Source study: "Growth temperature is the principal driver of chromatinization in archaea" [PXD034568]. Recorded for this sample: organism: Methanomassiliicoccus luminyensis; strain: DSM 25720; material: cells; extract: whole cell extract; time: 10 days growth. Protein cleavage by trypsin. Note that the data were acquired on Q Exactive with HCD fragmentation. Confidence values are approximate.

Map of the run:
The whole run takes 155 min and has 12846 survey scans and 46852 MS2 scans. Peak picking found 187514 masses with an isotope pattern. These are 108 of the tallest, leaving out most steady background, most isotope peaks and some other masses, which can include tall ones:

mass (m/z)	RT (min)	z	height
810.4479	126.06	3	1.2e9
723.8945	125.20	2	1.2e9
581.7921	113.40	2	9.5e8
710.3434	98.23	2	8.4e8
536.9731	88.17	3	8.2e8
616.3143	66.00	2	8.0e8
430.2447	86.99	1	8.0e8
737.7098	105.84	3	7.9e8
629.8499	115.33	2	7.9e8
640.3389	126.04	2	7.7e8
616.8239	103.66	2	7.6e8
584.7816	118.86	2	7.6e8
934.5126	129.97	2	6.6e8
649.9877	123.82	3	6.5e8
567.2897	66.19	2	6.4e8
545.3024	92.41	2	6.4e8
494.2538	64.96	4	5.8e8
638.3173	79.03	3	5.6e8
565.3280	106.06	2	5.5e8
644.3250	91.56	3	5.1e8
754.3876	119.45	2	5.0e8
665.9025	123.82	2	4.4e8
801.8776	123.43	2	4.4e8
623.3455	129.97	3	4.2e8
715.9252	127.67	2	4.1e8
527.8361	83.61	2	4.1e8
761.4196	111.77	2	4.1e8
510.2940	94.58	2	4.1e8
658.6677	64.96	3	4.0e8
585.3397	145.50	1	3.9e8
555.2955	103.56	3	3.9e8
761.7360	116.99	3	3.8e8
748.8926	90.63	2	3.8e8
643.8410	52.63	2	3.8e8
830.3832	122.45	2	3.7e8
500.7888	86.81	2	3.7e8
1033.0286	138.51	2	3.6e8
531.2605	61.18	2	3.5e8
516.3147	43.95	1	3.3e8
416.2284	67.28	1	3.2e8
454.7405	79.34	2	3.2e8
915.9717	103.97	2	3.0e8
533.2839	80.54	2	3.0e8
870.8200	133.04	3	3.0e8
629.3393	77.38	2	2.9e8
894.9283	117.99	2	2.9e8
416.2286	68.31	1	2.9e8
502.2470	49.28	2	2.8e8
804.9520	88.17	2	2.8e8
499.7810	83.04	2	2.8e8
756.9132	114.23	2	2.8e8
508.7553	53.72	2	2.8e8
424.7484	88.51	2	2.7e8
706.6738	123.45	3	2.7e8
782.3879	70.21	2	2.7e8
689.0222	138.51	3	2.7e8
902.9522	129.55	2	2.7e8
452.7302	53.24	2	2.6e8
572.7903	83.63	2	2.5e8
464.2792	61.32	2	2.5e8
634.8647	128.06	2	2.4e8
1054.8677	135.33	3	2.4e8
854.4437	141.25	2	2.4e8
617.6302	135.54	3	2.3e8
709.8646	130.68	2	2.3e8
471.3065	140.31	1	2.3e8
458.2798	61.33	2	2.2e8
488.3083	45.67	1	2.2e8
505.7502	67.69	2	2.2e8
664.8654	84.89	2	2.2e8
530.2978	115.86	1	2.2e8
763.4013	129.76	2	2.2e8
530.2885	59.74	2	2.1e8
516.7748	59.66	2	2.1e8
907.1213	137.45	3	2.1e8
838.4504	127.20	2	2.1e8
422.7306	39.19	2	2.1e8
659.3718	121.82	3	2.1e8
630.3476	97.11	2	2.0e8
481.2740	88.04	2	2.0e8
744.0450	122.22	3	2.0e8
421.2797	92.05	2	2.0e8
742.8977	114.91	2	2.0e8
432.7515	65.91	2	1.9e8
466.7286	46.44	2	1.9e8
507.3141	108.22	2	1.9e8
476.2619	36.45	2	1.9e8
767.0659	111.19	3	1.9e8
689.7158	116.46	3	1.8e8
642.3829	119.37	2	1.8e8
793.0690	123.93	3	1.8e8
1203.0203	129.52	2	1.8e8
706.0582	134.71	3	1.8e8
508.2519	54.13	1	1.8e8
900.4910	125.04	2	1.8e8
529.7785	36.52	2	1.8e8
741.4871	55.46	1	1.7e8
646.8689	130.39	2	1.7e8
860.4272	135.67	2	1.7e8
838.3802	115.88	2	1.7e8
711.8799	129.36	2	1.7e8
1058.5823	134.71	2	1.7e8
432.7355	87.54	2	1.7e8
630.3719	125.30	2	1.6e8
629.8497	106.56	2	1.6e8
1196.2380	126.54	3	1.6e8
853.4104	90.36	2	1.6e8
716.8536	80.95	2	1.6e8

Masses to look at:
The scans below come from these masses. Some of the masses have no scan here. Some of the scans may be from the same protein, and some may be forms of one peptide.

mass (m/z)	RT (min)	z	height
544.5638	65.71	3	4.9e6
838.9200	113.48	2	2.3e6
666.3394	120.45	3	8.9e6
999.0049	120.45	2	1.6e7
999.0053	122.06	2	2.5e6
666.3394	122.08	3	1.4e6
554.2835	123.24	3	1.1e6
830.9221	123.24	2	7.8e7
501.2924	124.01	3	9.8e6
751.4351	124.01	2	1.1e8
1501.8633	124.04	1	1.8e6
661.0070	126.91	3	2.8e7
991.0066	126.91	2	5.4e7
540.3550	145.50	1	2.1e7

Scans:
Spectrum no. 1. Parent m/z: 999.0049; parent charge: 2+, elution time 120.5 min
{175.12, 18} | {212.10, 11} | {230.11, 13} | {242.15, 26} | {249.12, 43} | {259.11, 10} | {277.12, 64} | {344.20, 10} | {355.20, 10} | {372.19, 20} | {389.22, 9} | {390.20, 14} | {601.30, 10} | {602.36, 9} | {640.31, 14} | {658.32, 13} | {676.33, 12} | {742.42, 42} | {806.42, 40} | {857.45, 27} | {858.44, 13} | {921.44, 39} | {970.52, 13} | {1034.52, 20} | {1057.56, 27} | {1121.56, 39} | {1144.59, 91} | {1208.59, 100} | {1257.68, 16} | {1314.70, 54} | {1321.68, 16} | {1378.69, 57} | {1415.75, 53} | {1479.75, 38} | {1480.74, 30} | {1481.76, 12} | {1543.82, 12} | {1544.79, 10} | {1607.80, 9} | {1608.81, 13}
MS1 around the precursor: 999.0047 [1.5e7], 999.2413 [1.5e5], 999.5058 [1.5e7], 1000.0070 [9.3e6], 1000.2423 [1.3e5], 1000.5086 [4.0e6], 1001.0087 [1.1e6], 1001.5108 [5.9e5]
Peptide call: EFIQTGISSIDGM[+15.9949]NTLVR
P(correct): 99%
Runners-up: none in contention
Source protein: A-type ATP synthase subunit B (atpB, R9T4G3, Methanomassiliicoccus intestinalis)
Labelled peaks:
m/z 175.12: y1
m/z 602.36: y5
m/z 806.42: y7
m/z 921.44: y8
m/z 1034.52: y9
m/z 1121.56: y10
m/z 1208.59: y11
m/z 1321.68: y12
m/z 1378.69: y13
m/z 1479.75: y14
m/z 1607.80: y15
m/z 277.12: b2
m/z 390.20: b3
m/z 676.33: b6
m/z 742.42: y7-CH4SO
m/z 857.45: y8-CH4SO
m/z 1057.56: y10-CH4SO
m/z 1144.59: y11-CH4SO
m/z 1257.68: y12-CH4SO
m/z 1314.70: y13-CH4SO
m/z 1415.75: y14-CH4SO
m/z 259.11: b2-H2O
m/z 372.19: b3-H2O
m/z 601.30: b5-H2O
m/z 658.32: b6-H2O
m/z 858.44: b8-H2O
m/z 249.12: a2
m/z 212.10: int(QT-H2O)
m/z 230.11: int(QT)
m/z 242.15: int(IQ)
m/z 389.22: int(FIQ)
m/z 1608.81: y15 M+1

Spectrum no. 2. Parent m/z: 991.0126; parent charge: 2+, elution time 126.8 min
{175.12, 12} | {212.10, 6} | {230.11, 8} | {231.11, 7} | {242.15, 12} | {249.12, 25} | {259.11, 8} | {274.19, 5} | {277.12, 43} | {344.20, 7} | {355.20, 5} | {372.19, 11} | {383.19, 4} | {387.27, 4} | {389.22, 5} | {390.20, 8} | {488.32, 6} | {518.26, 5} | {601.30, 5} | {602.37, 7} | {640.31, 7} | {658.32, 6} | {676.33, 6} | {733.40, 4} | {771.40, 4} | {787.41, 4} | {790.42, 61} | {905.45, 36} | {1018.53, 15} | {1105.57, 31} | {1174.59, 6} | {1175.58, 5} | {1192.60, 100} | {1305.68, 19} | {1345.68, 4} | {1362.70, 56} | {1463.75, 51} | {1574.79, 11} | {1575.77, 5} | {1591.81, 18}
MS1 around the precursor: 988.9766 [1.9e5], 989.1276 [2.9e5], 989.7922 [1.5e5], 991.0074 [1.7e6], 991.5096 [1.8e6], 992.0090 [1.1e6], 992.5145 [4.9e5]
Compared with scan 1, the neutral mass is about 15.98 Da lighter. Shared peaks include scan 1's b2, b3, b6 and y1. Moved by the same mass: scan 1's y7 to 790.42, y8 to 905.45, y9 to 1018.53, y10 to 1105.57, y11 to 1192.60.
Peptide call: EFIQTGISSIDGMNTLVR
P(correct): 90%
Runners-up: none in contention
Source protein: A-type ATP synthase subunit B (atpB, R9T4G3, Methanomassiliicoccus intestinalis)
Labelled peaks:
m/z 175.12: y1
m/z 274.19: y2
m/z 387.27: y3
m/z 488.32: y4
m/z 733.40: y6
m/z 790.42: y7
m/z 905.45: y8
m/z 1018.53: y9
m/z 1105.57: y10
m/z 1192.60: y11
m/z 1305.68: y12
m/z 1362.70: y13
m/z 1463.75: y14
m/z 1591.81: y15
m/z 277.12: b2
m/z 390.20: b3
m/z 518.26: b4
m/z 676.33: b6
m/z 1174.59: y11-H2O
m/z 1175.58: y11-NH3
m/z 1345.68: y13-NH3
m/z 1574.79: y15-NH3
m/z 787.41: y15-H2O++
m/z 259.11: b2-H2O
m/z 372.19: b3-H2O
m/z 601.30: b5-H2O
m/z 658.32: b6-H2O
m/z 771.40: b7-H2O
m/z 249.12: a2
m/z 212.10: int(QT-H2O)
m/z 230.11: int(QT)
m/z 242.15: int(IQ)
m/z 389.22: int(FIQ)

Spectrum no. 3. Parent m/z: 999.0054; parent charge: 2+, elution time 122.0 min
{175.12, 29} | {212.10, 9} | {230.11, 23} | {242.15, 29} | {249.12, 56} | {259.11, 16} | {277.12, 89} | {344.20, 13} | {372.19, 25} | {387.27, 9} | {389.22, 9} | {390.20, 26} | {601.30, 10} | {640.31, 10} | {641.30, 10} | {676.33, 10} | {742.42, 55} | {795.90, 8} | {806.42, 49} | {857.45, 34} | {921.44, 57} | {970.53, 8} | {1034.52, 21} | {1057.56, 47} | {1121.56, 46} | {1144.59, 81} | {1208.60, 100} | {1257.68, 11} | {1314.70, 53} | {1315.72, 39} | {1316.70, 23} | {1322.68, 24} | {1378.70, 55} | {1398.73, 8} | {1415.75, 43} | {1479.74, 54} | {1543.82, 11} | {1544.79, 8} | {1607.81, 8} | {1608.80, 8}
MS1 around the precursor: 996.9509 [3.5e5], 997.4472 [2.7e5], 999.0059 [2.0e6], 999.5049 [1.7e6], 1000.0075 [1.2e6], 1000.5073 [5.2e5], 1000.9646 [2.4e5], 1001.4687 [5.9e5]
The same precursor as scan 1, but 2 min later. Recurring here: scan 1's y7, y8, y9, y10, y11, y13, y14 and y15.
Peptide call: EFIQTGISSIDGM[+15.9949]NTLVR
P(correct): 99%
Runners-up: none in contention
Source protein: A-type ATP synthase subunit B (atpB, R9T4G3, Methanomassiliicoccus intestinalis)
Labelled peaks:
m/z 175.12: y1
m/z 387.27: y3
m/z 806.42: y7
m/z 921.44: y8
m/z 1034.52: y9
m/z 1121.56: y10
m/z 1208.60: y11
m/z 1378.70: y13
m/z 1479.74: y14
m/z 1607.81: y15
m/z 277.12: b2
m/z 390.20: b3
m/z 676.33: b6
m/z 742.42: y7-CH4SO
m/z 857.45: y8-CH4SO
m/z 970.53: y9-CH4SO
m/z 1057.56: y10-CH4SO
m/z 1144.59: y11-CH4SO
m/z 1257.68: y12-CH4SO
m/z 1314.70: y13-CH4SO
m/z 1415.75: y14-CH4SO
m/z 795.90: y15-NH3++
m/z 259.11: b2-H2O
m/z 372.19: b3-H2O
m/z 601.30: b5-H2O
m/z 249.12: a2
m/z 212.10: int(QT-H2O)
m/z 230.11: int(QT)
m/z 242.15: int(IQ)
m/z 389.22: int(FIQ)
m/z 1608.80: y15 M+1

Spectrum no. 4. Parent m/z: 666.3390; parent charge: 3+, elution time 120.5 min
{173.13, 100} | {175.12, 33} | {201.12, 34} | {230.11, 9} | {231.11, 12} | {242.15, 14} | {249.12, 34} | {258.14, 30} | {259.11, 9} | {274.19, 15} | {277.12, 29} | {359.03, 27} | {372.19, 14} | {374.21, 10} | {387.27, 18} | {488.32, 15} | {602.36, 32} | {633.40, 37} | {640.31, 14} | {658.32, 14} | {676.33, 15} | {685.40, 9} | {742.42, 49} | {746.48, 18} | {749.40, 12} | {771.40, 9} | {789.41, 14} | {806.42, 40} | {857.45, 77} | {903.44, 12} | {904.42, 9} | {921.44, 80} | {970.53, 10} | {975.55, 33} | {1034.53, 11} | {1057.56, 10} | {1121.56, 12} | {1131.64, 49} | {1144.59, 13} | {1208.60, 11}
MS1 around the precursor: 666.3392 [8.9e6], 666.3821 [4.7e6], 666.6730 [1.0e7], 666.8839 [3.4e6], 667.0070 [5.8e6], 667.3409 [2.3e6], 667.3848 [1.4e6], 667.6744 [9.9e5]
Same neutral mass as scan 1, in a different charge state and at about the same time. Recurring here: scan 1's b6, y1, y5, y7, y8, y9, y10 and y11.
Peptide call: EFIQTGISSIDGM[+15.9949]NTLVR
P(correct): 99%
Runners-up: none in contention
Source protein: A-type ATP synthase subunit B (atpB, R9T4G3, Methanomassiliicoccus intestinalis)
Labelled peaks:
m/z 175.12: y1
m/z 274.19: y2
m/z 387.27: y3
m/z 488.32: y4
m/z 602.36: y5
m/z 749.40: y6
m/z 806.42: y7
m/z 921.44: y8
m/z 1034.53: y9
m/z 1121.56: y10
m/z 1208.60: y11
m/z 277.12: b2
m/z 676.33: b6
m/z 789.41: b7
m/z 685.40: y6-CH4SO
m/z 742.42: y7-CH4SO
m/z 857.45: y8-CH4SO
m/z 903.44: y8-H2O
m/z 904.42: y8-NH3
m/z 970.53: y9-CH4SO
m/z 1057.56: y10-CH4SO
m/z 1144.59: y11-CH4SO
m/z 259.11: b2-H2O
m/z 372.19: b3-H2O
m/z 658.32: b6-H2O
m/z 771.40: b7-H2O
m/z 249.12: a2
m/z 173.13: int(IS-CO)
m/z 201.12: int(IS)
m/z 230.11: int(QT)
m/z 242.15: int(IQ)
m/z 258.14: int(GIS)

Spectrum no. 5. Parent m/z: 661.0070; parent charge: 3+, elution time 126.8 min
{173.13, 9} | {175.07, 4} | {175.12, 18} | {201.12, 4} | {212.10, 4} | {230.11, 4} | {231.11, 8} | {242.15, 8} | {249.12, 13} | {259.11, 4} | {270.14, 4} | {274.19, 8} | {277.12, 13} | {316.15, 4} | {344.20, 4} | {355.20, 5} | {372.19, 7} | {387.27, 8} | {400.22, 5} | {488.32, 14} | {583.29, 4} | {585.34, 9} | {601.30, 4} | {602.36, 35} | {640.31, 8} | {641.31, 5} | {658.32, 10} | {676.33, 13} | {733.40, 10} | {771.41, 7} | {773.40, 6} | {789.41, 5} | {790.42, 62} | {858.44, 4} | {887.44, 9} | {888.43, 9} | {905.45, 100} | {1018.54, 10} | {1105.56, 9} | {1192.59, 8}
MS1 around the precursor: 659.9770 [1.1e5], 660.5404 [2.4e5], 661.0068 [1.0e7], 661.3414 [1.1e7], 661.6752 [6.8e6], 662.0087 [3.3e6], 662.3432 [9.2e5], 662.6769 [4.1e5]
Same neutral mass as scan 2, at another charge and at about the same time. Shared peaks include that scan's y3, y4, y6, y7, y8, y9, y10 and y11.
Peptide call: EFIQTGISSIDGMNTLVR
P(correct): 99%
Runners-up: none in contention
Source protein: A-type ATP synthase subunit B (atpB, R9T4G3, Methanomassiliicoccus intestinalis)
Labelled peaks:
m/z 175.12: y1
m/z 274.19: y2
m/z 387.27: y3
m/z 488.32: y4
m/z 602.36: y5
m/z 733.40: y6
m/z 790.42: y7
m/z 905.45: y8
m/z 1018.54: y9
m/z 1105.56: y10
m/z 1192.59: y11
m/z 277.12: b2
m/z 676.33: b6
m/z 789.41: b7
m/z 585.34: y5-NH3
m/z 773.40: y7-NH3
m/z 887.44: y8-H2O
m/z 888.43: y8-NH3
m/z 259.11: b2-H2O
m/z 372.19: b3-H2O
m/z 601.30: b5-H2O
m/z 658.32: b6-H2O
m/z 771.41: b7-H2O
m/z 858.44: b8-H2O
m/z 249.12: a2
m/z 173.13: int(IS-CO)
m/z 175.07: int(SS)
m/z 201.12: int(IS)
m/z 212.10: int(QT-H2O)
m/z 230.11: int(QT)
m/z 242.15: int(IQ)
m/z 316.15: int(SID)
m/z 400.22: int(IQTG)

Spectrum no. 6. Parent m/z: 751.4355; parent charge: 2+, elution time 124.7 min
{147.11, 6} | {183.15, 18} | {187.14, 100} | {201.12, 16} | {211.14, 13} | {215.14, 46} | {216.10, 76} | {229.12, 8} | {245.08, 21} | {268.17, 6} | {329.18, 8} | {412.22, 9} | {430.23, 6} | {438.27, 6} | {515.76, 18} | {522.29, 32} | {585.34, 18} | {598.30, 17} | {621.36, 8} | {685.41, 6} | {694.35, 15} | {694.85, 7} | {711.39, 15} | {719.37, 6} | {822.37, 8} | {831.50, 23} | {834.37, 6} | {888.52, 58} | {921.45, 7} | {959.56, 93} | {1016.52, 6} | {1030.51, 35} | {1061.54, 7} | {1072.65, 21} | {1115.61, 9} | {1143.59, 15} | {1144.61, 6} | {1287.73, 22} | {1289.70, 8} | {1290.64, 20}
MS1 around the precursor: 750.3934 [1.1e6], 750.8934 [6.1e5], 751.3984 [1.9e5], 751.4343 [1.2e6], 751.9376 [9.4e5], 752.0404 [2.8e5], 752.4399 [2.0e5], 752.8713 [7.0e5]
Peptide call: TISQIAGPLVFVEK
P(correct): 99%
Runners-up: none in contention
Source protein: A-type ATP synthase subunit B (atpB, R9T4G3, Methanomassiliicoccus intestinalis)
Labelled peaks:
m/z 147.11: y1
m/z 522.29: y4
m/z 621.36: y5
m/z 831.50: y7
m/z 888.52: y8
m/z 959.56: y9
m/z 1072.65: y10
m/z 1287.73: y12
m/z 215.14: b2
m/z 430.23: b4
m/z 412.22: b4-H2O
m/z 187.14: a2
m/z 183.15: int(PL-CO)
m/z 201.12: int(IS)
m/z 211.14: int(PL)
m/z 216.10: int(SQ)
m/z 229.12: int(VE)
m/z 268.17: int(GPL)
m/z 329.18: int(ISQ)

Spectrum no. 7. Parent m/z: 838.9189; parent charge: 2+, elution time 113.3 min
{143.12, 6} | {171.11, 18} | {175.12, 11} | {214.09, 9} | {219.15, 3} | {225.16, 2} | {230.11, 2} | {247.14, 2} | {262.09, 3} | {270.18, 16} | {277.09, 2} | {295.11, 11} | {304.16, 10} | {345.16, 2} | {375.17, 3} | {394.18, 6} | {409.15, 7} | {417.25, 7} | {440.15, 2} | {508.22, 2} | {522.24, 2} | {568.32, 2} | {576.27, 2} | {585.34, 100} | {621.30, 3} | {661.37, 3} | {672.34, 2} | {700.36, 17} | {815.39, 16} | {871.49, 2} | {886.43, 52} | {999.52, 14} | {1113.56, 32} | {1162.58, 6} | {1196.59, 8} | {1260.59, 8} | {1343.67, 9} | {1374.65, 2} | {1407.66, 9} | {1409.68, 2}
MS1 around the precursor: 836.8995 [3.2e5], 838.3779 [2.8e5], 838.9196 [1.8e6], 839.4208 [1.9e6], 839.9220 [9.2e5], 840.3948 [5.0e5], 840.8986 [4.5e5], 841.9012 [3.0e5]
Peptide call: AVVFM[+15.9949]NLADDPAIER
P(correct): 99%
Runners-up: none in contention
Source protein: A-type ATP synthase subunit B (atpB, R9T4G3, Methanomassiliicoccus intestinalis)
Labelled peaks:
m/z 175.12: y1
m/z 304.16: y2
m/z 585.34: y5
m/z 700.36: y6
m/z 815.39: y7
m/z 886.43: y8
m/z 999.52: y9
m/z 1113.56: y10
m/z 1407.66: y12
m/z 171.11: b2
m/z 270.18: b3
m/z 417.25: b4
m/z 1260.59: b12
m/z 1196.59: y11-CH4SO
m/z 1343.67: y12-CH4SO
m/z 143.12: a2
m/z 219.15: int(VF-CO)
m/z 247.14: int(VF)
m/z 262.09: int(M[+15.9949]N)
m/z 295.11: int(FM[+15.9949])
m/z 375.17: int(M[+15.9949]NL)
m/z 394.18: int(VFM[+15.9949])
m/z 409.15: int(FM[+15.9949]N)
m/z 508.22: int(VFM[+15.9949]N)
m/z 522.24: int(FM[+15.9949]NL)

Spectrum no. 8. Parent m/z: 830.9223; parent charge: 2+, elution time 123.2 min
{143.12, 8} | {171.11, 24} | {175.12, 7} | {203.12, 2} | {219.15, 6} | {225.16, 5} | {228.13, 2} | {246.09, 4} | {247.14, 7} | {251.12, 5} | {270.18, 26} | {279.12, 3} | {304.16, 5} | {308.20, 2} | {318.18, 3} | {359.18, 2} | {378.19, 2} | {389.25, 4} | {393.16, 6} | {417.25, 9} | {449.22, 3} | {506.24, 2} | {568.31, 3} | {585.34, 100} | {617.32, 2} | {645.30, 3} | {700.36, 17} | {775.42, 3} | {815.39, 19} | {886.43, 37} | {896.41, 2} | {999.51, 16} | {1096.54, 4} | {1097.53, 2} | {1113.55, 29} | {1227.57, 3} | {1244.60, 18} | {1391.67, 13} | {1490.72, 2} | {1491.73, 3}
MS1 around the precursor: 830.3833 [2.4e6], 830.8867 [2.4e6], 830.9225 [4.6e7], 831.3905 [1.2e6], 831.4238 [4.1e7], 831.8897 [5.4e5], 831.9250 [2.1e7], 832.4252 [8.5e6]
Compared with scan 7, this peptide measures about 15.99 Da lighter. Shared peaks include scan 7's y1, y2, y5, y6, y7, y8, y9 and y10. Moved by the same mass: scan 7's b12 to 1244.60, y12 to 1391.67.
Peptide call: AVVFMNLADDPAIER
P(correct): 99%
Runners-up: none in contention
Source protein: A-type ATP synthase subunit B (atpB, R9T4G3, Methanomassiliicoccus intestinalis)
Labelled peaks:
m/z 175.12: y1
m/z 304.16: y2
m/z 585.34: y5
m/z 700.36: y6
m/z 815.39: y7
m/z 886.43: y8
m/z 999.51: y9
m/z 1113.55: y10
m/z 1391.67: y12
m/z 1490.72: y13
m/z 171.11: b2
m/z 270.18: b3
m/z 417.25: b4
m/z 775.42: b7
m/z 1244.60: b12
m/z 568.31: y5-NH3
m/z 645.30: b6-NH3
m/z 1227.57: b12-NH3
m/z 143.12: a2
m/z 389.25: a4
m/z 219.15: int(VF-CO)
m/z 228.13: int(NL)
m/z 246.09: int(MN)
m/z 247.14: int(VF)
m/z 251.12: int(FM-CO)
m/z 279.12: int(FM)
m/z 359.18: int(MNL)
m/z 378.19: int(VFM)
m/z 393.16: int(FMN)
m/z 506.24: int(FMNL)
m/z 1491.73: y13 M+1

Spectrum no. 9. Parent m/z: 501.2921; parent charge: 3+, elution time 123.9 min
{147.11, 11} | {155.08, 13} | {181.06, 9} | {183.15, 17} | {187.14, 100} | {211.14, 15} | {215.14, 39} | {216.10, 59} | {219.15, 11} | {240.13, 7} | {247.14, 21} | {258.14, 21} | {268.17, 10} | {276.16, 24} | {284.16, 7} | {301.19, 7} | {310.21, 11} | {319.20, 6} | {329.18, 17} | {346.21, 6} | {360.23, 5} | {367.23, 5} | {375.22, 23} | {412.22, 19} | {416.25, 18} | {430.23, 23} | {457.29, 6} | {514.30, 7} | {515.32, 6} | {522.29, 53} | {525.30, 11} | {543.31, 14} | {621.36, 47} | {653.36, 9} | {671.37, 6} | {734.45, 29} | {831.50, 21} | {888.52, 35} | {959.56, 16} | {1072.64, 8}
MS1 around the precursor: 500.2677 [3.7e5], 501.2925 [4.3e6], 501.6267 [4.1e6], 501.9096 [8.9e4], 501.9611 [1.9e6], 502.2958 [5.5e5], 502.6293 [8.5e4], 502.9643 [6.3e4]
The same neutral mass as scan 6, in a different charge state. Recurring here: that scan's b4, y1, y4, y5, y7, y8, y9 and y10.
Peptide call: TISQIAGPLVFVEK
P(correct): 99%
Runners-up: none in contention
Source protein: A-type ATP synthase subunit B (atpB, R9T4G3, Methanomassiliicoccus intestinalis)
Labelled peaks:
m/z 147.11: y1
m/z 276.16: y2
m/z 375.22: y3
m/z 522.29: y4
m/z 621.36: y5
m/z 734.45: y6
m/z 831.50: y7
m/z 416.25: y7++
m/z 888.52: y8
m/z 959.56: y9
m/z 1072.64: y10
m/z 215.14: b2
m/z 430.23: b4
m/z 543.31: b5
m/z 671.37: b7
m/z 258.14: y2-H2O
m/z 284.16: b3-H2O
m/z 412.22: b4-H2O
m/z 525.30: b5-H2O
m/z 653.36: b7-H2O
m/z 187.14: a2
m/z 515.32: a5
m/z 155.08: int(GP)
m/z 183.15: int(PL-CO)
m/z 211.14: int(PL)
m/z 216.10: int(SQ)
m/z 219.15: int(VF-CO)
m/z 247.14: int(VF)
m/z 268.17: int(GPL)
m/z 310.21: int(PLV)
m/z 329.18: int(ISQ)
m/z 346.21: int(VFV)
m/z 360.23: int(LVF)
m/z 367.23: int(GPLV)

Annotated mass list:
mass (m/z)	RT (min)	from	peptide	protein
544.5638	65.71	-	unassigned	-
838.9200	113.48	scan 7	AVVFM[+15.9949]NLADDPAIER	atpB
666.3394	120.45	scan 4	EFIQTGISSIDGM[+15.9949]NTLVR	atpB
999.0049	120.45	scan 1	EFIQTGISSIDGM[+15.9949]NTLVR	atpB
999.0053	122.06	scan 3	EFIQTGISSIDGM[+15.9949]NTLVR	atpB
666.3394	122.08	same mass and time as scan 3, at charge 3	EFIQTGISSIDGM[+15.9949]NTLVR	atpB
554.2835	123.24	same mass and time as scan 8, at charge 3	AVVFMNLADDPAIER	atpB
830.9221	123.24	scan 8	AVVFMNLADDPAIER	atpB
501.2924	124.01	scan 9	TISQIAGPLVFVEK	atpB
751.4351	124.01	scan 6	TISQIAGPLVFVEK	atpB
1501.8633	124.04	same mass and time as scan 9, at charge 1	TISQIAGPLVFVEK	atpB
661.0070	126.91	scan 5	EFIQTGISSIDGMNTLVR	atpB
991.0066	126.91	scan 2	EFIQTGISSIDGMNTLVR	atpB
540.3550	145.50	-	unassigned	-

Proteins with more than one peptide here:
- Scans 1, 2, 3, 4, 5, 6, 7, 8 and 9: 3 peptides of A-type ATP synthase subunit B (atpB, R9T4G3, Methanomassiliicoccus intestinalis). These scans cover residues 10-23, 128-145 and 209-223 of its 463 residues.